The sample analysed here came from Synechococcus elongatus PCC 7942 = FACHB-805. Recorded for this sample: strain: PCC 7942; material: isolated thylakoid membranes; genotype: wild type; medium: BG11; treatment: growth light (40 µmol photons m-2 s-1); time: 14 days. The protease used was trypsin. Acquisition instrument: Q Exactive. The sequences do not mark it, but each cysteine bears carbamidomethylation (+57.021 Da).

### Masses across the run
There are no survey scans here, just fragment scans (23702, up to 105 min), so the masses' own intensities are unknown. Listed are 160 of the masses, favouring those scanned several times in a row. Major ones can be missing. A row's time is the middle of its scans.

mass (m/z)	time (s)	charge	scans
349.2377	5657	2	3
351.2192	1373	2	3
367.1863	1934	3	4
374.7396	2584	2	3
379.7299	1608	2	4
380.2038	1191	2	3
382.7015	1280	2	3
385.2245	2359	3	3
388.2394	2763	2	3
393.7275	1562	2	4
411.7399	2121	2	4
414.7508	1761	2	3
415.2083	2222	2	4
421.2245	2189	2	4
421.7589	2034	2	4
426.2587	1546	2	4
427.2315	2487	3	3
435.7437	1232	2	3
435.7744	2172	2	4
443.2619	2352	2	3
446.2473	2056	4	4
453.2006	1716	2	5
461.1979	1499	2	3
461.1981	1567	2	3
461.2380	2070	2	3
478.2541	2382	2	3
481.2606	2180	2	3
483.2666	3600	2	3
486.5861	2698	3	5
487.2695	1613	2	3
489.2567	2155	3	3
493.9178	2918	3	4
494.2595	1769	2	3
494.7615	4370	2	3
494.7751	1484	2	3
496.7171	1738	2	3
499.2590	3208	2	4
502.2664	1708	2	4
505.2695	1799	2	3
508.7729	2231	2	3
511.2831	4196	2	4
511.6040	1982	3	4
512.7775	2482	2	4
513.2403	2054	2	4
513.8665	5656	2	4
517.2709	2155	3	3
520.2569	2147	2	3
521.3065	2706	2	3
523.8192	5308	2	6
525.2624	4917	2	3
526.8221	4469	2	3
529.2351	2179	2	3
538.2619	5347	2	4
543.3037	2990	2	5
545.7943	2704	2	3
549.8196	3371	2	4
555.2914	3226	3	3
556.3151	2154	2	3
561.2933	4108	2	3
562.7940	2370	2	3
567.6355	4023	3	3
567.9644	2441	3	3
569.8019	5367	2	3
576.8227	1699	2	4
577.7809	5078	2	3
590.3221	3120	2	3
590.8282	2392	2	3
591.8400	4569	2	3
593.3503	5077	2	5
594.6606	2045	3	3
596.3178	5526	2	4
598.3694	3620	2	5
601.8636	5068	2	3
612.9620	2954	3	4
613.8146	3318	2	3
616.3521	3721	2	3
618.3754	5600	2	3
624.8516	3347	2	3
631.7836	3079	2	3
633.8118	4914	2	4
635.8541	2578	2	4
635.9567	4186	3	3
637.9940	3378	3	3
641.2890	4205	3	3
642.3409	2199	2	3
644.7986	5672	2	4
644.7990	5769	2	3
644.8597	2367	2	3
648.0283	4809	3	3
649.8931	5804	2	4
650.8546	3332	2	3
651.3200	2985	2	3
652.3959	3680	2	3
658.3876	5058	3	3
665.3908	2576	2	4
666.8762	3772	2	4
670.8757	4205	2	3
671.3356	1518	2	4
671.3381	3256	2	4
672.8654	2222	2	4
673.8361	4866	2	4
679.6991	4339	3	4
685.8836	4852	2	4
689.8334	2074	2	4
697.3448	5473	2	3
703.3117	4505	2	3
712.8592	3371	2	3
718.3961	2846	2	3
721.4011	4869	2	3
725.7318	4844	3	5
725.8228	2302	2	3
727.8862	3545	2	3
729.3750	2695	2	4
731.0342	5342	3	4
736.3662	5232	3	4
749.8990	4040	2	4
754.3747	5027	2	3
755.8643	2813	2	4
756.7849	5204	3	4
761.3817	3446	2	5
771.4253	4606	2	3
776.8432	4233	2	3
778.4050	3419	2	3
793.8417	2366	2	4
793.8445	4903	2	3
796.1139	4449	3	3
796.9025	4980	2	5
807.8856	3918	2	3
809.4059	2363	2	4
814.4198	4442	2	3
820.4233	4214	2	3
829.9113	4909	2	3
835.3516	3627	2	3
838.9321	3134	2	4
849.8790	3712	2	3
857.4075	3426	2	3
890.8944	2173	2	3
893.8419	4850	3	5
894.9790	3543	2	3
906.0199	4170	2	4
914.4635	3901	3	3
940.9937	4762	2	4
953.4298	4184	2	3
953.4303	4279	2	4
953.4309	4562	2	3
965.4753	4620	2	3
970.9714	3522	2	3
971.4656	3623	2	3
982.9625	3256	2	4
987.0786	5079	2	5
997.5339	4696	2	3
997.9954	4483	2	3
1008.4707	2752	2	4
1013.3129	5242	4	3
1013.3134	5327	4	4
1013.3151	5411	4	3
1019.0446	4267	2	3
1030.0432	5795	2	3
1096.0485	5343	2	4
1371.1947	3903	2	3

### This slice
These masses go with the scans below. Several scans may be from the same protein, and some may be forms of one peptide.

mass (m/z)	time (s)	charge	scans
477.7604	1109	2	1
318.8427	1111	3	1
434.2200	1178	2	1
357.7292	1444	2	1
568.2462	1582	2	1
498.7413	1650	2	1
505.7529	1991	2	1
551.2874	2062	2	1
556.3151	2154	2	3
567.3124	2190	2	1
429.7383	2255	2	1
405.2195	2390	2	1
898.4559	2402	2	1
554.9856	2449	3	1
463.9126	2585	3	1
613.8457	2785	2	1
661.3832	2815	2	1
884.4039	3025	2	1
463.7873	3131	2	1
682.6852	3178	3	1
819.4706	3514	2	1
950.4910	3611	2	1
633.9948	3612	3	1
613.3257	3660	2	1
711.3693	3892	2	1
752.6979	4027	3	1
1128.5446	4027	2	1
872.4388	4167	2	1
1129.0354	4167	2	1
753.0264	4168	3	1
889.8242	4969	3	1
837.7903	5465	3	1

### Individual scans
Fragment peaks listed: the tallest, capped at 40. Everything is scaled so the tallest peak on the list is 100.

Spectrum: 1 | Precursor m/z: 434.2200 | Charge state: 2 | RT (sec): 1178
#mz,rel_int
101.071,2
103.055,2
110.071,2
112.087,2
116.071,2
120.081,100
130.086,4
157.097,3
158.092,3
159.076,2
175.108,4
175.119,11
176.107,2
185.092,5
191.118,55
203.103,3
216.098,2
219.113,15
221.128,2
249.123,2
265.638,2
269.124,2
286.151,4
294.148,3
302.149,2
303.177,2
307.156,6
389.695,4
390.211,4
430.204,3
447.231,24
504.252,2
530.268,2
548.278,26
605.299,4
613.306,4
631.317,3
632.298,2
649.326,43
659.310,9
Fragment matches:
- 120.081: immonium F
- 191.118: a2
- 649.326: y6
- 548.278: y5
- 447.231: y4
- 219.113: b2
- 175.119: y1
- 185.092: int TT-H2O
- 389.695: y7-H2O 2+
- 175.108: int TT-CO
- 286.151: y2-NH3
- 390.211: y3
- 430.204: y4-NH3
- 158.092: y1-NH3
- 631.317: y6-H2O
- 203.103: int TT
- 101.071: immonium Q
- 221.128: int FT-CO
- 302.149: b3-H2O
- 249.123: int FT
- 112.087: immonium R-NH3
- 632.298: y6-NH3
- 530.268: y5-H2O
- 159.076: int TG
- 265.638: y5-H2O 2+
- 303.177: y2
- 216.098: int SQ
First choice: AFTTGSQR
Probability correct: 0.99
From: SLH domain-containing protein (sek0027, Q8GMR4)

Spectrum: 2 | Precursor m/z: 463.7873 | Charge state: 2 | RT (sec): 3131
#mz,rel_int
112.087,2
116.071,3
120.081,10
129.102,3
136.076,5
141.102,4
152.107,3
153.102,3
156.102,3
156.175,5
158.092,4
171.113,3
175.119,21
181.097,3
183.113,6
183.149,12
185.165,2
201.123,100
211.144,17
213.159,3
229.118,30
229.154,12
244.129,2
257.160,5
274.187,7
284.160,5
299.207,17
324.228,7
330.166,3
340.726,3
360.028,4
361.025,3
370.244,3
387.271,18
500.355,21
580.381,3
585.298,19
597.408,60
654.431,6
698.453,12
Fragment matches:
- 201.123: a2
- 597.408: y5
- 229.118: b2
- 175.119: y1
- 500.355: y4
- 387.271: y3
- 211.144: int PL
- 299.207: y5 2+
- 698.453: y6
- 183.149: int PL-CO
- 324.228: int PLI
- 274.187: y2
- 257.160: y2-NH3
- 158.092: y1-NH3
- 330.166: b3
- 340.726: y6-H2O 2+
- 213.159: int IV
- 370.244: y3-NH3
- 580.381: y5-NH3
- 112.087: immonium R-NH3
- 185.165: int IV-CO
First choice: DLTPLIVR
Probability correct: 0.99
From: Orotate phosphoribosyltransferase (pyrE, Q31JZ7)

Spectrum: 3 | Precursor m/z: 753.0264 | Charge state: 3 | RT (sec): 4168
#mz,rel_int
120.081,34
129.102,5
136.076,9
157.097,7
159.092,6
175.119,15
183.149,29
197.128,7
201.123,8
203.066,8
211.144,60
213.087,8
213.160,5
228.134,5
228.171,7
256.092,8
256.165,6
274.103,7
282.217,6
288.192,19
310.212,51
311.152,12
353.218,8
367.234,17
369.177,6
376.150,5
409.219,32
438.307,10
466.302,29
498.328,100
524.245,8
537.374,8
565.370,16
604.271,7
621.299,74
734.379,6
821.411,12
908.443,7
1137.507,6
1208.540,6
Fragment matches:
- 621.299: y5
- 120.081: immonium F
- 409.219: y3
- 175.119: y1
- 821.411: y7
- 311.152: y5 2+
- 136.076: immonium Y
- 524.245: y4
- 256.092: int N(deam)GT-H2O
- 203.066: b2
- 274.103: int N(deam)GT
- 908.443: y8
- 604.271: y5-NH3
- 734.379: y6
- 1137.507: y10
- 1208.540: y11
- 376.150: int PDY
First choice: SDIN(deam)GTLSIFADNSSIPDYAR
Probability correct: 0.90
From: SLH domain-containing protein (sek0027, Q8GMR4)

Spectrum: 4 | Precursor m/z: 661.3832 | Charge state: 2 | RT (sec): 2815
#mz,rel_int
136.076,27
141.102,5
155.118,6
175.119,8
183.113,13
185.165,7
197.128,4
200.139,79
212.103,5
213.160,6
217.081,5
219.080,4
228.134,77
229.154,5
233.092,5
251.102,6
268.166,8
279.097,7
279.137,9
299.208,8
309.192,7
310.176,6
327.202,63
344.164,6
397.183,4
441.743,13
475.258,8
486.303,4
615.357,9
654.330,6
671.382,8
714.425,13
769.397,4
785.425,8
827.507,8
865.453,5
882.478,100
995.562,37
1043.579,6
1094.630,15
Fragment matches:
- 882.478: y8
- 200.139: a2
- 228.134: b2
- 327.202: b3
- 995.562: y9
- 1094.630: y10
- 441.743: y8 2+
- 299.208: a3
- 785.425: y7
- 671.382: y6
- 185.165: int LV-CO
- 309.192: b3-H2O
- 654.330: int PNGQTR
- 213.160: int LV
- 310.176: b3-NH3
- 865.453: y8-NH3
- 212.103: int PN
- 229.154: y2
- 486.303: y4
- 397.183: int PNGQ
First choice: NLVLPNGQTRPL
Probability correct: 0.99
From: SLH domain-containing protein (sek0027, Q8GMR4)

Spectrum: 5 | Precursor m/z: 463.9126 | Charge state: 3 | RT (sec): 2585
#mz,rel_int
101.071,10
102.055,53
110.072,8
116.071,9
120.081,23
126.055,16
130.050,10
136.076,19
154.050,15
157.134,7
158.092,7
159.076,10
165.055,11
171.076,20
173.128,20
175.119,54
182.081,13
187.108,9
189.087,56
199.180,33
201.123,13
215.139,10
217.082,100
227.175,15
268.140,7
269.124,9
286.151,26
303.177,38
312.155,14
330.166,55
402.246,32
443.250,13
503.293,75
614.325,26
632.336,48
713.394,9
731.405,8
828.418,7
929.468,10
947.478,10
Fragment matches:
- 217.082: b2
- 503.293: y4
- 189.087: a2
- 330.166: b3
- 175.119: y1
- 102.055: immonium E
- 632.336: y5
- 303.177: y2
- 199.180: int II-CO
- 402.246: y3
- 286.151: y2-NH3
- 614.325: y5-H2O
- 173.128: int TV-CO
- 227.175: int II
- 312.155: b3-H2O
- 201.123: int TV
- 443.250: b4
- 215.139: int IT
- 929.468: y8-H2O
- 947.478: y8
- 101.071: immonium Q
- 713.394: y6-H2O
- 731.405: y6
- 828.418: y7-H2O
- 158.092: y1-NH3
First choice: SEIITDVETVQR
Probability correct: 0.99
From: SLH domain-containing protein (sek0027, Q8GMR4)

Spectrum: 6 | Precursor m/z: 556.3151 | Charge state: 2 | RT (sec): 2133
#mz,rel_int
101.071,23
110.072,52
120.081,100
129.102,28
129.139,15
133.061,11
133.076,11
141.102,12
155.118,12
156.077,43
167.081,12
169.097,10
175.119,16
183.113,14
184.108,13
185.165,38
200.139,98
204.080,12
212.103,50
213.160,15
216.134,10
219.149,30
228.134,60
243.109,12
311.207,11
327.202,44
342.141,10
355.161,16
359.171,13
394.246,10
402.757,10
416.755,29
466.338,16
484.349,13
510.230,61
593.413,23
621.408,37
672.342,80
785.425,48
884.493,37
Relative to scan 4, the neutral mass is about 210.14 Da lighter. Shared peaks include scan 4's b2 and b3. Shifted by that mass: scan 4's y8 to 672.342 (y6 here), y9 to 785.425 (y7 here), y10 to 884.493 (y8 here).
Fragment matches:
- 200.139: a2
- 672.342: y6
- 228.134: b2
- 785.425: y7
- 327.202: b3
- 884.493: y8
- 101.071: immonium Q
- 175.119: y1
First choice: NLVLPNGQTR
Probability correct: 0.80
From: SLH domain-containing protein (sek0027, Q8GMR4), if the peptide is right

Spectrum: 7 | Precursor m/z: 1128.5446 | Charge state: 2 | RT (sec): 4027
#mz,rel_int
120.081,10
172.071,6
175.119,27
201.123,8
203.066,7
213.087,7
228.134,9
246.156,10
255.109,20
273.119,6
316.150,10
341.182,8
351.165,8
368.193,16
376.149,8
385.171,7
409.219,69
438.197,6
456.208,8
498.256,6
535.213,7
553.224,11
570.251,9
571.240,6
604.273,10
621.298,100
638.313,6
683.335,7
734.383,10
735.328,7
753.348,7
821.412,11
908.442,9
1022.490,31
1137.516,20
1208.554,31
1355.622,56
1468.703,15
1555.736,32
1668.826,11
Against scan 3, the neutral mass is about 0.98 Da lighter. Shared peaks include that scan's y1, y3, y5, y6, y7, y8, y10 and y11.
Fragment matches:
- 621.298: y5
- 409.219: y3
- 1355.622: y12
- 1555.736: y14
- 1208.554: y11
- 1022.490: y9
- 175.119: y1
- 255.109: int NGT-H2O
- 1137.516: y10
- 1468.703: y13
- 1668.826: y15
- 821.412: y7
- 246.156: y2
- 734.383: y6
- 120.081: immonium F
- 316.150: b3
- 604.273: y5-NH3
- 570.251: b6-H2O
- 228.134: int IN
- 908.442: y8
- 376.149: int PDY
- 201.123: int LS
- 213.087: int PD
- 203.066: b2
- 683.335: b7-H2O
- 172.071: int NG
- 273.119: int NGT
- 571.240: b6-NH3
First choice: SDINGTLSIFADNSSIPDYAR
Probability correct: 0.99
From: SLH domain-containing protein (sek0027, Q8GMR4)

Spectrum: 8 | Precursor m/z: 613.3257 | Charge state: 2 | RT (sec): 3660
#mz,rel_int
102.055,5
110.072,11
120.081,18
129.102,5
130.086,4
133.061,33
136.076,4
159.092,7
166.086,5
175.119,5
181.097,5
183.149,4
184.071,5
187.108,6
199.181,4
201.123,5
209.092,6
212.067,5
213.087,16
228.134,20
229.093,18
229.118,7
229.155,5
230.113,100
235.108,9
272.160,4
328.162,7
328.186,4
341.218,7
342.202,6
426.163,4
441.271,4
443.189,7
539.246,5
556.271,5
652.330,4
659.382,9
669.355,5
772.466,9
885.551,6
Fragment matches:
- 230.113: y2
- 133.061: y1
- 229.093: b2
- 213.087: y2-NH3
- 229.118: int DL
- 328.162: b3
- 443.189: b4
- 342.202: int DLL
- 102.055: immonium E
- 212.067: b2-NH3
- 669.355: b6
- 556.271: b5
- 201.123: int DL-CO
- 539.246: b5-NH3
- 441.271: int VDLL
- 652.330: b6-NH3
- 426.163: b4-NH3
- 328.186: int VDL
First choice: NNVDLLVVEPN
Probability correct: 0.99
From: SLH domain-containing protein (sek0027, Q8GMR4)

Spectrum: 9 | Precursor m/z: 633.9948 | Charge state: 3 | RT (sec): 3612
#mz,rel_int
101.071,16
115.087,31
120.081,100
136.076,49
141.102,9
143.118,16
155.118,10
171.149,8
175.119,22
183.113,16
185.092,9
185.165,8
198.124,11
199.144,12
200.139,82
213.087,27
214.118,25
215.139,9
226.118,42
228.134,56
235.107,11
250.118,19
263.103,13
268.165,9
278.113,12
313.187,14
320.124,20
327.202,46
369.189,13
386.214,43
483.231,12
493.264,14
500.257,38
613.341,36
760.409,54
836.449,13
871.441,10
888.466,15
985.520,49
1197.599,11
Fragment matches:
- 120.081: immonium F
- 200.139: a2
- 228.134: b2
- 760.409: y6
- 136.076: immonium Y
- 985.520: y8
- 327.202: b3
- 386.214: y3
- 226.118: int PQ
- 500.257: y4
- 613.341: y5
- 213.087: int PD
- 214.118: int VN
- 175.119: y1
- 250.118: int NY-CO
- 101.071: immonium Q
- 888.466: y7
- 493.264: y8 2+
- 313.187: int VVN
- 369.189: y3-NH3
- 199.144: int VV
- 483.231: y4-NH3
- 278.113: int NY
- 1197.599: y10
- 198.124: int PQ-CO
- 871.441: y7-NH3
- 185.092: int PD-CO
- 171.149: int VV-CO
First choice: NLVVNYPDPQFLNPNR
Probability correct: 0.99
From: SLH domain-containing protein (sek0027, Q8GMR4)

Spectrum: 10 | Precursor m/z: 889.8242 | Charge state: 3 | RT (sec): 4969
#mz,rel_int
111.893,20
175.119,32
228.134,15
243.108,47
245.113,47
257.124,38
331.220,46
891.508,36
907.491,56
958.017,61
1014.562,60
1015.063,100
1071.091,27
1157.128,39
Fragment matches:
- 1015.063: y22 2+ iso1
- 958.017: y21 2+
- 1014.562: y22 2+
- 907.491: y20 2+
- 243.108: b3
- 331.220: y2
- 175.119: y1
- 228.134: int NL
First choice: GANLGNILTGTAVGAAAAAVISGLTGDRR
Probability correct: 0.90
From: SLH domain-containing protein (sek0027, Q8GMR4)

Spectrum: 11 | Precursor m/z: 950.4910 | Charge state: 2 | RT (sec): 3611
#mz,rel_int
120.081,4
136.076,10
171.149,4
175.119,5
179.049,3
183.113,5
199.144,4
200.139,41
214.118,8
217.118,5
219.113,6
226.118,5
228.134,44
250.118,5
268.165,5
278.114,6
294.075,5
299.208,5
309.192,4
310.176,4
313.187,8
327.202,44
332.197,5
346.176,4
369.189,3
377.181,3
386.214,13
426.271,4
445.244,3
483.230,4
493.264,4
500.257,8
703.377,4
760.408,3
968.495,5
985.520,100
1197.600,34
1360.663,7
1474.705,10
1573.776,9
The same neutral mass as scan 9, at another charge and at about the same time. Shared peaks include scan 9's b3, y1, y3, y4, y6, y8, y8 2+ and y10.
Fragment matches:
- 985.520: y8
- 327.202: b3
- 228.134: b2
- 200.139: a2
- 1197.600: y10
- 386.214: y3
- 1474.705: y12
- 136.076: immonium Y
- 1573.776: y13
- 500.257: y4
- 214.118: int VN
- 313.187: int VVN
- 1360.663: y11
- 278.114: int NY
- 226.118: int PQ
- 299.208: a3
- 175.119: y1
- 968.495: y8-NH3
- 250.118: int NY-CO
- 309.192: b3-H2O
- 120.081: immonium F
- 426.271: b4
- 483.230: y4-NH3
- 310.176: b3-NH3
- 703.377: b6
- 199.144: int VV
- 493.264: y8 2+
- 171.149: int VV-CO
- 760.408: y6
- 377.181: int VNY
- 369.189: y3-NH3
First choice: NLVVNYPDPQFLNPNR
Probability correct: 0.99
From: SLH domain-containing protein (sek0027, Q8GMR4)

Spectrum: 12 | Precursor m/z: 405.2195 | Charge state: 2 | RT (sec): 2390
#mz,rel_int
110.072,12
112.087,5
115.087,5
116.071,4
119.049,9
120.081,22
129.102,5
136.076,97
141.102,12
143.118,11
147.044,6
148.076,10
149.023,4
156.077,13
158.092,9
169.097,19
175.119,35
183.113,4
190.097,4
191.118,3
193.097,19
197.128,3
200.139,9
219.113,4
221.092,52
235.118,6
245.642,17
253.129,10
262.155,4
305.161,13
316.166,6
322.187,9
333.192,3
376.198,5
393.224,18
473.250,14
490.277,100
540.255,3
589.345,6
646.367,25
Fragment matches:
- 490.277: y4
- 136.076: immonium Y
- 221.092: b2
- 175.119: y1
- 646.367: y6
- 120.081: immonium F
- 169.097: int PA
- 193.097: a2
- 393.224: y3
- 245.642: y4 2+
- 473.250: y4-NH3
- 305.161: y2-NH3
- 141.102: int PA-CO
- 322.187: y2
- 158.092: y1-NH3
- 589.345: y5
- 316.166: int PAF
- 376.198: y3-NH3
- 112.087: immonium R-NH3
- 219.113: int AF
- 197.128: int VP
- 191.118: int AF-CO
First choice: YGVPAFR
Probability correct: 0.99
From: Uncharacterized protein SEF0033 (SEF0033, Q8KPR1)

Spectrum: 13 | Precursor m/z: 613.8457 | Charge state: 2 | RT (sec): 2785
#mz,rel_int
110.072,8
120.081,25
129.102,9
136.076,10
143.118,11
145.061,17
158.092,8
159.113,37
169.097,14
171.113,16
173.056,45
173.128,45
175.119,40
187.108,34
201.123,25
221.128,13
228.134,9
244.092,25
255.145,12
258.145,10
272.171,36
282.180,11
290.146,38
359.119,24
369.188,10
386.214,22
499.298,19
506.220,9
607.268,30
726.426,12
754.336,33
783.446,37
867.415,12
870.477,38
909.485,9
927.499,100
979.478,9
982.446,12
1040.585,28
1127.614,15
Fragment matches:
- 927.499: y9
- 173.128: int SL-CO
- 175.119: y1
- 870.477: y8
- 783.446: y7
- 159.113: a2
- 272.171: y2
- 187.108: b2
- 1040.585: y10
- 201.123: int SL
- 386.214: y3
- 499.298: y4
- 145.061: int GS
- 171.113: int LG
- 1127.614: y11
- 169.097: b2-H2O
- 255.145: y2-NH3
- 726.426: y6
- 282.180: b3-H2O
- 143.118: int LG-CO
- 369.188: y3-NH3
- 258.145: int SLG
- 228.134: int LN
- 909.485: y9-H2O
- 158.092: y1-NH3
First choice: VSLGSGLNLNPR
Probability correct: 0.99
From: SLH domain-containing protein (sek0027, Q8GMR4)

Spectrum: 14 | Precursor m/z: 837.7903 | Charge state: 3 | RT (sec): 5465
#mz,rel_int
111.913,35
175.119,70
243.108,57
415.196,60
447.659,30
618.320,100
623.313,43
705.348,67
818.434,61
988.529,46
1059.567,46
Fragment matches:
- 618.320: y6
- 175.119: y1
- 705.348: y7
- 818.434: y8
- 243.108: b3
- 1059.567: y11
- 988.529: y10
- 623.313: b7-NH3
First choice: GANLGNILTGTAVGAAAAAVISGLTGDR
Probability correct: 0.90
From: SLH domain-containing protein (sek0027, Q8GMR4)

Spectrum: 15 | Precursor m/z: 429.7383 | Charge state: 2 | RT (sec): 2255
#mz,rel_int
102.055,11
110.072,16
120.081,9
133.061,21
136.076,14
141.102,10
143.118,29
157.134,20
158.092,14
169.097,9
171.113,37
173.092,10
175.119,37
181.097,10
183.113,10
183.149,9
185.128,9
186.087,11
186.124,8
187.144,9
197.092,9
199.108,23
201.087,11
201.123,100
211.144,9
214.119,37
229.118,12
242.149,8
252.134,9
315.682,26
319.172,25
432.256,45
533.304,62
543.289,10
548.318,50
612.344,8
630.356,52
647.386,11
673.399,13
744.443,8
Fragment matches:
- 201.123: a2
- 533.304: y5
- 630.356: y6
- 432.256: y4
- 171.113: int PT-CO
- 175.119: y1
- 315.682: y6 2+
- 319.172: y3
- 199.108: int PT
- 158.092: y1-NH3
- 229.118: b2
- 181.097: int PT-H2O
- 183.149: int LP-CO
- 211.144: int LP
- 612.344: y6-H2O
First choice: DLPTISGR
Probability correct: 0.90
From: Uncharacterized protein SEF0033 (SEF0033, Q8KPR1)

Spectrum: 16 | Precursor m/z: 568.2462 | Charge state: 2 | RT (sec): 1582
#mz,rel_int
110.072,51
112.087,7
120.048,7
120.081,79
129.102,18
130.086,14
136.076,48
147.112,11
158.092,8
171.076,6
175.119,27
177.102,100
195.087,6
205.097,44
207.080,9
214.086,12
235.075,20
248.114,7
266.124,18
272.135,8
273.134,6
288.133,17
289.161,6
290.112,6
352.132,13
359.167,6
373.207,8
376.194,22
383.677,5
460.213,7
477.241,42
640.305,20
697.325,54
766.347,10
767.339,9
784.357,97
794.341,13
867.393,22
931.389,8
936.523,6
Fragment matches:
- 177.102: a2
- 784.357: y7
- 120.081: immonium F
- 697.325: y6
- 136.076: immonium Y
- 205.097: b2
- 477.241: y4
- 175.119: y1
- 867.393: y8-CH4SO
- 376.194: y3
- 235.075: int M(ox)S
- 640.305: y5
- 288.133: b3-CH4SO
- 352.132: b3
- 766.347: y7-H2O
- 207.080: int M(ox)S-CO
- 767.339: y7-NH3
- 158.092: y1-NH3
- 272.135: y2-NH3
- 931.389: y8
- 112.087: immonium R-NH3
- 460.213: y4-NH3
- 359.167: y3-NH3
- 289.161: y2
- 383.677: y7-H2O 2+
First choice: GFM(ox)SGYTSNR
Probability correct: 0.99
From: SLH domain-containing protein (sek0027, Q8GMR4)

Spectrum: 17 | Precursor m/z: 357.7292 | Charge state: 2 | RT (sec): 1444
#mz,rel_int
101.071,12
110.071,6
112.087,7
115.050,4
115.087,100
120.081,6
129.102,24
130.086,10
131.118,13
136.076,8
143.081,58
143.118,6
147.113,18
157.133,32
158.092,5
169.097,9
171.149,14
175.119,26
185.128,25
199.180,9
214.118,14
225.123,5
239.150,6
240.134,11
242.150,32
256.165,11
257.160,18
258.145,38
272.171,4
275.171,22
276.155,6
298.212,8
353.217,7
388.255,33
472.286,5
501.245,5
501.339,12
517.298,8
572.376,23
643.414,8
Fragment matches:
- 115.087: a2
- 143.081: b2
- 258.145: y2-NH3
- 388.255: y3
- 242.150: int LQ
- 157.133: int AI-CO
- 185.128: int AI
- 129.102: y1-H2O
- 572.376: y5
- 275.171: y2
- 257.160: y2-H2O
- 147.113: y1
- 214.118: b3
- 101.071: immonium Q
- 501.339: y4
- 256.165: int AAI
- 130.086: y1-NH3
- 298.212: int AIL
- 643.414: y6
First choice: AAAILQK
Probability correct: 0.99
From: Uncharacterized protein SEF0033 (SEF0033, Q8KPR1)

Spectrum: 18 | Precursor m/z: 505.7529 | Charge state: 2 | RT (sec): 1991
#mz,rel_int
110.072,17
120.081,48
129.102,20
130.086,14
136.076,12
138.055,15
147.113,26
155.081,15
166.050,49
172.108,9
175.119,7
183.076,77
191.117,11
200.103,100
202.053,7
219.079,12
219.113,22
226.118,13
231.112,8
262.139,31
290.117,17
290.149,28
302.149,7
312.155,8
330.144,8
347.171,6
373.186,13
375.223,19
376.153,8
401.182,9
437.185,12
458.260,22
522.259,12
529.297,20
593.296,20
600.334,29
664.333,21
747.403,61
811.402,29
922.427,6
Fragment matches:
- 200.103: b2
- 183.076: b2-NH3
- 747.403: y7-CH4SO
- 120.081: immonium F
- 262.139: y2
- 600.334: y6-CH4SO
- 811.402: y7
- 290.149: int FAA
- 147.113: y1
- 219.113: int FA
- 458.260: y4-CH4SO
- 664.333: y6
- 529.297: y5-CH4SO
- 593.296: y5
- 129.102: y1-H2O
- 375.223: y3
- 290.117: int AAM(ox)
- 130.086: y1-NH3
- 522.259: y4
- 437.185: int FAAM(ox)
- 219.079: int AM(ox)
- 191.117: int FA-CO
- 172.108: a2
- 401.182: b4-NH3
- 376.153: int M(ox)LD
- 330.144: b3-NH3
- 347.171: b3
- 922.427: y8-NH3
First choice: AQFAAM(ox)LDK
Probability correct: 0.99
From: SLH domain-containing protein (sek0027, Q8GMR4)

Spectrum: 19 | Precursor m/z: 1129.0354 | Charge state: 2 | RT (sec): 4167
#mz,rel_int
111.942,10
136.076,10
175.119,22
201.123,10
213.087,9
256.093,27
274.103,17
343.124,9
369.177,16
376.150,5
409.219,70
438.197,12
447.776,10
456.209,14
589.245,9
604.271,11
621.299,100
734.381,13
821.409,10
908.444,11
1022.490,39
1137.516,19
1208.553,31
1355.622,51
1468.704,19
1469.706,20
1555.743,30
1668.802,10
The same neutral mass as scan 3, in a different charge state and at about the same time. Recurring here: scan 3's y1, y3, y5, y6, y7, y8, y10 and y11.
Fragment matches:
- 621.299: y5
- 409.219: y3
- 1355.622: y12
- 1022.490: y9
- 1208.553: y11
- 1555.743: y14
- 256.093: int N(deam)GT-H2O
- 175.119: y1
- 1469.706: y13 iso1
- 1137.516: y10
- 1468.704: y13
- 274.103: int N(deam)GT
- 734.381: y6
- 604.271: y5-NH3
- 908.444: y8
- 201.123: int LS
- 821.409: y7
- 136.076: immonium Y
- 589.245: b6
- 213.087: int PD
- 376.150: int PDY
First choice: SDIN(deam)GTLSIFADNSSIPDYAR
Probability correct: 0.90
From: SLH domain-containing protein (sek0027, Q8GMR4)

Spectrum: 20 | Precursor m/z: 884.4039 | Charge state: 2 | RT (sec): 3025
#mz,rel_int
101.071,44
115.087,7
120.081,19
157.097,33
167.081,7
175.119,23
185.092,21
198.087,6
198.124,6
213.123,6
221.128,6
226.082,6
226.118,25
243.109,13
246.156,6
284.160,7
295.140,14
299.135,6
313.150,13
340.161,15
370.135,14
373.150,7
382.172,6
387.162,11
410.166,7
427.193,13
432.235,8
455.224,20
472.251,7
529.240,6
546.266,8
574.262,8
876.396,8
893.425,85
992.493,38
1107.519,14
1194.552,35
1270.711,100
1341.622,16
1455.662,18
Fragment matches:
- 893.425: y7
- 101.071: immonium Q
- 992.493: y8
- 1194.552: y10
- 157.097: a2
- 226.118: int PQ
- 175.119: y1
- 185.092: b2
- 120.081: immonium F
- 1455.662: y12
- 1341.622: y11
- 340.161: int PQN
- 1107.519: y9
- 295.140: b3-H2O
- 243.109: int QN
- 427.193: b4
- 313.150: b3
- 574.262: b5
- 432.235: y3
- 546.266: a5
- 876.396: y7-NH3
- 284.160: int VPS
- 410.166: b4-NH3
- 167.081: b2-H2O
- 299.135: int PSN
- 246.156: y2
- 198.124: int PQ-CO
First choice: SPQNFSDVPSNYWAR
Probability correct: 0.90
From: SLH domain-containing protein (sek0027, Q8GMR4)

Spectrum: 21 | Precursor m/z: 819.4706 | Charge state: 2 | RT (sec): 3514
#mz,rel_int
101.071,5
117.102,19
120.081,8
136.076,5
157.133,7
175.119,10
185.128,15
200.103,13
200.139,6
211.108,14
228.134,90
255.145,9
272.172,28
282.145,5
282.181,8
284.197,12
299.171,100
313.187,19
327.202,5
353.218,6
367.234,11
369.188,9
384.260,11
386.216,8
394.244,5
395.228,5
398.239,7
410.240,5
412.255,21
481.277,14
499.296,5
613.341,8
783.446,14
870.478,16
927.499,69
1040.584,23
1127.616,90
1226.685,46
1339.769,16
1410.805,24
Compared with scan 13, the neutral mass is about 411.25 Da heavier. Shared peaks include that scan's y2, y3, y4, y7, y8, y9, y10 and y11.
Fragment matches:
- 299.171: b3
- 228.134: b2
- 1127.616: y11
- 927.499: y9
- 1226.685: y12
- 272.172: y2
- 1410.805: y14
- 1040.584: y10
- 412.255: b4
- 313.187: int QAL
- 870.478: y8
- 1339.769: y13
- 185.128: int AL
- 211.108: b2-NH3
- 783.446: y7
- 200.103: int QA
- 284.197: int ALV
- 384.260: a4
- 175.119: y1
- 255.145: y2-NH3
- 369.188: y3-NH3
- 386.216: y3
- 613.341: y5
- 157.133: int AL-CO
- 398.239: int GLNL
- 200.139: a2
- 499.296: y4
- 101.071: immonium Q
- 282.145: b3-NH3
- 395.228: b4-NH3
- 394.244: b4-H2O
First choice: VQALVSLGSGLNLNPR
Probability correct: 0.99
From: SLH domain-containing protein (sek0027, Q8GMR4)

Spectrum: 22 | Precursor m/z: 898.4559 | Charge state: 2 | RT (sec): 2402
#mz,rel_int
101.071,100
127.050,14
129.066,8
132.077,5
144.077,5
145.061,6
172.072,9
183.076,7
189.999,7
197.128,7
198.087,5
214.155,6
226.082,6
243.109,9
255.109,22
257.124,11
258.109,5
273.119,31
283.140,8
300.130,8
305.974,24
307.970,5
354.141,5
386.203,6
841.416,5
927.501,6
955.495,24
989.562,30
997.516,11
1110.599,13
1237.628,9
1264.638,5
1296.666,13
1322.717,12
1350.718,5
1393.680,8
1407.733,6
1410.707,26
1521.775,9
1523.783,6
Fragment matches:
- 101.071: immonium Q
- 273.119: b3
- 1410.707: y14
- 955.495: b9
- 255.109: b3-H2O
- 127.050: b2-H2O
- 1296.666: y13
- 1110.599: y11
- 1322.717: a13
- 257.124: y3-H2O
- 997.516: y10
- 1237.628: b12
- 1521.775: b15
- 172.072: int NG
- 243.109: int NQ
- 283.140: int PAN
- 129.066: y2-H2O
- 1393.680: y14-NH3
- 300.130: int GNQ
- 1407.733: b14
- 386.203: b4
- 1523.783: y15
- 927.501: a9
- 145.061: b2
- 258.109: y3-NH3
- 841.416: y9
- 1350.718: b13
- 144.077: int NG-CO
First choice: GSQINGELRPANLGNQAG
Probability correct: 0.99
From: SLH domain-containing protein (sek0027, Q8GMR4)

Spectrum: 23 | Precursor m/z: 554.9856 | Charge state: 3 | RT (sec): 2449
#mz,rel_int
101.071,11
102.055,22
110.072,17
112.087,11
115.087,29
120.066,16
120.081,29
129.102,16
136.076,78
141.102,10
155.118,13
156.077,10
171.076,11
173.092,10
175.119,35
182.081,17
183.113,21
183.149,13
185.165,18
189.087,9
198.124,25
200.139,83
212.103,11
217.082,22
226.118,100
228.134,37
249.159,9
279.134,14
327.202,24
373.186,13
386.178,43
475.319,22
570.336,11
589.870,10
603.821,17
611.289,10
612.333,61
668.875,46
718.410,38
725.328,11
Against scan 4, this peptide measures about 341.18 Da heavier. Shared peaks include scan 4's b2 and b3. Moved by the same mass, divided by the ion's charge: that scan's y2 to 570.336 (y5 here), y8 2+ to 612.333 (y11 2+ here).
Fragment matches:
- 200.139: a2
- 612.333: y11 2+
- 668.875: y12 2+
- 718.410: y13 2+
- 228.134: b2
- 175.119: y1
- 327.202: b3
- 603.821: y11-NH3 2+
- 101.071: immonium Q
- 570.336: y5
- 112.087: immonium R-NH3
First choice: NLVLPNGQTRPLNAR
Probability correct: 0.90
From: SLH domain-containing protein (sek0027, Q8GMR4)

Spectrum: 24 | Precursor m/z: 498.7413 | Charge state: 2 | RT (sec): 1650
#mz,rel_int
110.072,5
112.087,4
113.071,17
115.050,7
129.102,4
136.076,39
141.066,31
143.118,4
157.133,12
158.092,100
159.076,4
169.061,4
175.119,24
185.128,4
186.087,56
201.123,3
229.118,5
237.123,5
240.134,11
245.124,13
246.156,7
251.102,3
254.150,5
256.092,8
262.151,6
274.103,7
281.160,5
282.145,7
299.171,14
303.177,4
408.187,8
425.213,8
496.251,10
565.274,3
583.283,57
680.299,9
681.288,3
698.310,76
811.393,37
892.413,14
Fragment matches:
- 158.092: a2
- 698.310: y6
- 583.283: y5
- 186.087: b2
- 136.076: immonium Y
- 811.393: y7
- 141.066: int SA-H2O
- 175.119: y1
- 299.171: b3
- 245.124: y2-NH3
- 157.133: int AI-CO
- 496.251: y4
- 680.299: y6-H2O
- 256.092: int DSA-H2O
- 425.213: y3
- 408.187: y3-NH3
- 282.145: b3-NH3
- 274.103: int DSA
- 262.151: y2
- 229.118: int ID
- 281.160: b3-H2O
- 169.061: b2-NH3
- 112.087: immonium R-NH3
- 159.076: int SA
- 185.128: int AI
- 681.288: y6-NH3
- 565.274: y5-H2O
- 201.123: int ID-CO
- 251.102: int YS
First choice: NAIDSAYSR
Probability correct: 0.99
From: SLH domain-containing protein (sek0027, Q8GMR4)

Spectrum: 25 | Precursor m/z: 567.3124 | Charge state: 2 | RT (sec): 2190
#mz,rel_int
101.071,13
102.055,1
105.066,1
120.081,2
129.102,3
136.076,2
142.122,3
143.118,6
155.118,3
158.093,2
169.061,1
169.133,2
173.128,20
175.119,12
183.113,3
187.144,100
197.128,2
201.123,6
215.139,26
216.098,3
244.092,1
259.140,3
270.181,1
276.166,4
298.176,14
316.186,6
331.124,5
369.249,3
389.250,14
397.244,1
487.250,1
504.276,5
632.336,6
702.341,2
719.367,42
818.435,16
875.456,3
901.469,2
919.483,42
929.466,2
Fragment matches:
- 187.144: a2
- 719.367: y6
- 919.483: y8
- 215.139: b2
- 173.128: int TV-CO
- 818.435: y7
- 389.250: y3
- 298.176: b3-H2O
- 101.071: immonium Q
- 175.119: y1
- 316.186: b3
- 632.336: y5
- 201.123: int TV
- 331.124: int SQD
- 504.276: y4
- 276.166: y2
- 216.098: int SQ
- 259.140: y2-NH3
- 183.113: int TV-H2O
- 901.469: y8-H2O
- 702.341: y6-NH3
- 197.128: b2-H2O
- 158.093: y1-NH3
- 397.244: b4-H2O
- 487.250: y4-NH3
- 244.092: int QD
First choice: TLTVSQDLTR
Probability correct: 0.99
From: SLH domain-containing protein (sek0027, Q8GMR4)

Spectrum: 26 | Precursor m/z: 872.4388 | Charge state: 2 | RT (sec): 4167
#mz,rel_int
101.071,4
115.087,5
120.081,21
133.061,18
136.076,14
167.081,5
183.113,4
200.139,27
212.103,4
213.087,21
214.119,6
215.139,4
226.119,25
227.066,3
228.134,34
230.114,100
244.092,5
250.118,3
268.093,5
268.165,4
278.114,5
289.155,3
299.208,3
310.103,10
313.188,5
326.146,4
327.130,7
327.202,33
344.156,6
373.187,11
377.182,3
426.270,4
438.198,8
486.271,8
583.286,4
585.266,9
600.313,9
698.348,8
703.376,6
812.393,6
Compared with scan 9, the neutral mass is about 156.10 Da lighter. Recurring here: scan 9's b2 and b3. Moved by the same mass: scan 9's y3 to 230.114 (y2 here), y4 to 344.156 (y3 here).
Fragment matches:
- 230.114: y2
- 228.134: b2
- 327.202: b3
- 200.139: a2
- 226.119: int PQ
- 120.081: immonium F
- 213.087: y2-NH3
- 133.061: y1
- 136.076: immonium Y
- 373.187: int PQF
- 585.266: int PDPQF
- 600.313: int PQFLN
- 486.271: int PQFL
- 438.198: int PDPQ
- 698.348: int PDPQFL
- 327.130: y3-NH3
- 344.156: y3
- 812.393: y7-NH3
- 703.376: b6
- 214.119: int VN
- 278.114: int NY
- 313.188: int VVN
- 101.071: immonium Q
- 426.270: b4
- 326.146: y3-H2O
- 212.103: y2-H2O
- 299.208: a3
- 377.182: int VNY
- 250.118: int NY-CO
First choice: NLVVNYPDPQFLNPN
Probability correct: 0.99
From: SLH domain-containing protein (sek0027, Q8GMR4)

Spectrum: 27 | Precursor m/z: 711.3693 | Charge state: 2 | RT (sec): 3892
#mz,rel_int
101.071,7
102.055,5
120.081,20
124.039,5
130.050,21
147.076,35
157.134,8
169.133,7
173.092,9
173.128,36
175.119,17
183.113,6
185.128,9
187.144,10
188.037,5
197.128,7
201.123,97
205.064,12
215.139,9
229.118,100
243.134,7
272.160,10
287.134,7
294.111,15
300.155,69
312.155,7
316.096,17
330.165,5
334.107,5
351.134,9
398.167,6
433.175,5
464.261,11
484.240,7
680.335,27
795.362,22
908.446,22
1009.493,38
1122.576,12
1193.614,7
Fragment matches:
- 229.118: b2
- 201.123: a2
- 300.155: b3
- 1009.493: y9
- 680.335: y6
- 795.362: y7
- 908.446: y8
- 120.081: immonium F
- 175.119: y1
- 1122.576: y10
- 464.261: y4
- 272.160: a3
- 187.144: int LT-CO
- 185.128: int LA
- 215.139: int LT
- 157.134: int LA-CO
- 197.128: int LT-H2O
- 312.155: int TLD-H2O
- 1193.614: y11
- 102.055: immonium E
- 330.165: int TLD
First choice: DLALTLDSEFAAR
Probability correct: 0.99
From: SLH domain-containing protein (sek0027, Q8GMR4)

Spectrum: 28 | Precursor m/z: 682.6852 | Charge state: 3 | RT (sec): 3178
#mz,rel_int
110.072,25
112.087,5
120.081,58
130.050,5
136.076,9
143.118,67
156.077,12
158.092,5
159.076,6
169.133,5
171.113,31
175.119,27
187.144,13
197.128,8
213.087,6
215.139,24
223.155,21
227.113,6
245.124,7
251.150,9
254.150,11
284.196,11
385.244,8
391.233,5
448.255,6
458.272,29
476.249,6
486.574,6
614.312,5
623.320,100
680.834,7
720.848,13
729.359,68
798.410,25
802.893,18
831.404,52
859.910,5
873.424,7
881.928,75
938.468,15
Fragment matches:
- 623.320: y11 2+
- 881.928: y16 2+
- 729.359: y13 2+
- 143.118: a2
- 120.081: immonium F
- 831.404: y15 2+
- 171.113: b2
- 458.272: y4
- 175.119: y1
- 798.410: y7
- 215.139: int IT
- 802.893: y14 2+
- 938.468: y17 2+
- 187.144: int IT-CO
- 720.848: y13-NH3 2+
- 284.196: b3
- 197.128: int PV
- 385.244: b4
- 680.834: y12 2+
- 245.124: y2-NH3
- 213.087: int PD
- 159.076: int TG
- 112.087: immonium R-NH3
- 169.133: int PV-CO
- 614.312: y11-H2O 2+
- 158.092: y1-NH3
First choice: GIITGFPDGSFRPNEPVSR
Probability correct: 0.99
From: SLH domain-containing protein (sek0027, Q8GMR4)

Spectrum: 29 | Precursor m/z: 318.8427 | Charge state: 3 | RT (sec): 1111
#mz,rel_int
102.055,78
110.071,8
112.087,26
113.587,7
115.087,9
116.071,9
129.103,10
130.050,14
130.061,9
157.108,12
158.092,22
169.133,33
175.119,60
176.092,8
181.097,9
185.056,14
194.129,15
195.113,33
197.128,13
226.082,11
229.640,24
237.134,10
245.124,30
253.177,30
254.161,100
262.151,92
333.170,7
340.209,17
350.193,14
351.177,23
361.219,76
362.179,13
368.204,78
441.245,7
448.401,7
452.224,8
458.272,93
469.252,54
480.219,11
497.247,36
Fragment matches:
- 254.161: b2
- 458.272: y4
- 262.151: y2
- 102.055: immonium E
- 368.204: b3
- 361.219: y3
- 175.119: y1
- 469.252: a4
- 497.247: b4
- 169.133: int PV-CO
- 245.124: y2-NH3
- 112.087: immonium R-NH3
- 229.640: y4 2+
- 158.092: y1-NH3
- 340.209: a3
- 350.193: b3-H2O
- 197.128: int PV
- 157.108: y1-H2O
- 480.219: b4-NH3
- 237.134: b2-NH3
- 176.092: b3-NH3 2+
- 441.245: y4-NH3
First choice: RPNEPVSR
Probability correct: 0.99
From: SLH domain-containing protein (sek0027, Q8GMR4)

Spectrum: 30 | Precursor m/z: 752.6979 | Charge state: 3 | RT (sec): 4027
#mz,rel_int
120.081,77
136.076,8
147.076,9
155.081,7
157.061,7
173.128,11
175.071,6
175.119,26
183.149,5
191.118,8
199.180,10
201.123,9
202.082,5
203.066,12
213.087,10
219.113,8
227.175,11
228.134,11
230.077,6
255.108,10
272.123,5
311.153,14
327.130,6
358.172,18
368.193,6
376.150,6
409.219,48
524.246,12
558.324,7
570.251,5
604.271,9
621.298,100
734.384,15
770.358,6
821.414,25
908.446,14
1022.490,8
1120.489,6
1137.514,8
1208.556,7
Same neutral mass as scan 7, at another charge and at about the same time. Recurring here: scan 7's y3, y5, y6, y7, y8, y9, y10 and y11.
Fragment matches:
- 621.298: y5
- 120.081: immonium F
- 409.219: y3
- 175.119: y1
- 821.414: y7
- 734.384: y6
- 908.446: y8
- 311.153: y5 2+
- 524.246: y4
- 203.066: b2
- 228.134: int IN
- 173.128: int LS-CO
- 213.087: int PD
- 604.271: y5-NH3
- 201.123: int LS
- 1137.514: y10
- 1022.490: y9
- 136.076: immonium Y
- 219.113: int FA
- 191.118: int FA-CO
- 1208.556: y11
- 376.150: int PDY
- 230.077: int DN
- 1120.489: y10-NH3
- 175.071: a2
- 570.251: b6-H2O
- 202.082: int NS
First choice: SDINGTLSIFADNSSIPDYAR
Probability correct: 0.99
From: SLH domain-containing protein (sek0027, Q8GMR4)

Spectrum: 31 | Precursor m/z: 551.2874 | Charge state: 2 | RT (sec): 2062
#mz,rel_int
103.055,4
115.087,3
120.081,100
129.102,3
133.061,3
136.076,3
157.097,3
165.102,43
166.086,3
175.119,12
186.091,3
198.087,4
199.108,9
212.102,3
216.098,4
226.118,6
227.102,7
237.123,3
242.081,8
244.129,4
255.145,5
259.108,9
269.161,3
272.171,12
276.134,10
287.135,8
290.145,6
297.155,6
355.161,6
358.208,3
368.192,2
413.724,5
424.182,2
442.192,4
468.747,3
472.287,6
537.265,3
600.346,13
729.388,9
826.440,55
Fragment matches:
- 120.081: immonium F
- 826.440: y7
- 600.346: y5
- 175.119: y1
- 272.171: y2
- 276.134: b2
- 259.108: b2-NH3
- 729.388: y6
- 199.108: int PE-CO
- 227.102: int PE
- 226.118: int QP
- 355.161: int QPE
- 472.287: y4
- 413.724: y7 2+
- 255.145: y2-NH3
- 198.087: int QS-H2O
- 216.098: int QS
- 442.192: int PEQS
- 468.747: y8-H2O 2+
First choice: FQPEQSIPR
Probability correct: 0.95
From: SLH domain-containing protein (sek0027, Q8GMR4)

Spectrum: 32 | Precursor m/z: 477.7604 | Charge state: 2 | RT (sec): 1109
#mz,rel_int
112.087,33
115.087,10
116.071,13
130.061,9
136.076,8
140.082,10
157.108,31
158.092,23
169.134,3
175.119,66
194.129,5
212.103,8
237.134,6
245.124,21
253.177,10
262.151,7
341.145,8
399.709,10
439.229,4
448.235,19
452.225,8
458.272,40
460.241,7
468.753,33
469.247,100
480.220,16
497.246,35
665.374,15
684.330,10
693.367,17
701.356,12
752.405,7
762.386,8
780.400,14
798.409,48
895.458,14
The same neutral mass as scan 29, at another charge and at about the same time. Shared peaks include scan 29's b4, y1, y2 and y4.
Fragment matches:
- 469.247: prec-NH3 2+
- 175.119: y1
- 798.409: y7
- 458.272: y4
- 497.246: b4
- 468.753: prec-H2O 2+
- 112.087: immonium R-NH3
- 157.108: y1-H2O
- 158.092: y1-NH3
- 245.124: y2-NH3
- 693.367: b6
- 480.220: b4-NH3
- 665.374: a6
- 780.400: b7
- 701.356: y6
- 684.330: y6-NH3
- 399.709: y7 2+
- 762.386: b7-H2O
- 341.145: int PNE
- 212.103: int PN
- 262.151: y2
- 752.405: a7
- 237.134: b2-NH3
First choice: RPNEPVSR
Probability correct: 0.99
From: SLH domain-containing protein (sek0027, Q8GMR4)

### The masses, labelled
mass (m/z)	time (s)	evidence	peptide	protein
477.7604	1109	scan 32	RPNEPVSR	SLH domain-containing protein (Q8GMR4)
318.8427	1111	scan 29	RPNEPVSR	SLH domain-containing protein (Q8GMR4)
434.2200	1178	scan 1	AFTTGSQR	SLH domain-containing protein (Q8GMR4)
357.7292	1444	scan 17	AAAILQK	Uncharacterized protein SEF0033 (Q8KPR1)
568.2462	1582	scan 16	GFM(ox)SGYTSNR	SLH domain-containing protein (Q8GMR4)
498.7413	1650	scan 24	NAIDSAYSR	SLH domain-containing protein (Q8GMR4)
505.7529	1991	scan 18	AQFAAM(ox)LDK	SLH domain-containing protein (Q8GMR4)
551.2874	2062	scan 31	FQPEQSIPR	SLH domain-containing protein (Q8GMR4)
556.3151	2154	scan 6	NLVLPNGQTR (uncertain)	SLH domain-containing protein (Q8GMR4), if the peptide is right
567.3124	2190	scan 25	TLTVSQDLTR	SLH domain-containing protein (Q8GMR4)
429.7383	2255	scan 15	DLPTISGR	Uncharacterized protein SEF0033 (Q8KPR1)
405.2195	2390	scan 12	YGVPAFR	Uncharacterized protein SEF0033 (Q8KPR1)
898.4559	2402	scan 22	GSQINGELRPANLGNQAG	SLH domain-containing protein (Q8GMR4)
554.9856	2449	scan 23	NLVLPNGQTRPLNAR	SLH domain-containing protein (Q8GMR4)
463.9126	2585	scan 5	SEIITDVETVQR	SLH domain-containing protein (Q8GMR4)
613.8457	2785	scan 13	VSLGSGLNLNPR	SLH domain-containing protein (Q8GMR4)
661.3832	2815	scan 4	NLVLPNGQTRPL	SLH domain-containing protein (Q8GMR4)
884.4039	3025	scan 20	SPQNFSDVPSNYWAR	SLH domain-containing protein (Q8GMR4)
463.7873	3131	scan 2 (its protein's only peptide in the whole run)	DLTPLIVR	pyrE (rests on one peptide)
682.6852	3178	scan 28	GIITGFPDGSFRPNEPVSR	SLH domain-containing protein (Q8GMR4)
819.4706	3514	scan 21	VQALVSLGSGLNLNPR	SLH domain-containing protein (Q8GMR4)
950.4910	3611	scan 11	NLVVNYPDPQFLNPNR	SLH domain-containing protein (Q8GMR4)
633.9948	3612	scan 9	NLVVNYPDPQFLNPNR	SLH domain-containing protein (Q8GMR4)
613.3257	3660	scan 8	NNVDLLVVEPN	SLH domain-containing protein (Q8GMR4)
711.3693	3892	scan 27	DLALTLDSEFAAR	SLH domain-containing protein (Q8GMR4)
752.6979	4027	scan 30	SDINGTLSIFADNSSIPDYAR	SLH domain-containing protein (Q8GMR4)
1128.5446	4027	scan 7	SDINGTLSIFADNSSIPDYAR	SLH domain-containing protein (Q8GMR4)
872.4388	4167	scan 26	NLVVNYPDPQFLNPN	SLH domain-containing protein (Q8GMR4)
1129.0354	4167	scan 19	SDIN(deam)GTLSIFADNSSIPDYAR	SLH domain-containing protein (Q8GMR4)
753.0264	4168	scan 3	SDIN(deam)GTLSIFADNSSIPDYAR	SLH domain-containing protein (Q8GMR4)
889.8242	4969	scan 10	GANLGNILTGTAVGAAAAAVISGLTGDRR	SLH domain-containing protein (Q8GMR4)
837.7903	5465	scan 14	GANLGNILTGTAVGAAAAAVISGLTGDR	SLH domain-containing protein (Q8GMR4)

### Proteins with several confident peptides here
- Scans 1, 3, 4, 5, 7, 8, 9, 10, 11, 13, 14, 16, 18, 19, 20, 21, 22, 23, 24, 25, 26, 27, 28, 29, 30, 31 and 32: 22 peptides of SLH domain-containing protein (sek0027, Q8GMR4). These scans cover residues 57-172, 182-197, 269-278, 287-304, 311-366, 389-399 and 401-413 of its 413 residues. Scan 6 may belong here too.
- Scans 12, 15 and 17: 3 peptides of Uncharacterized protein SEF0033 (SEF0033, Q8KPR1). These scans cover residues 170-176 and 218-232 of its 232 residues.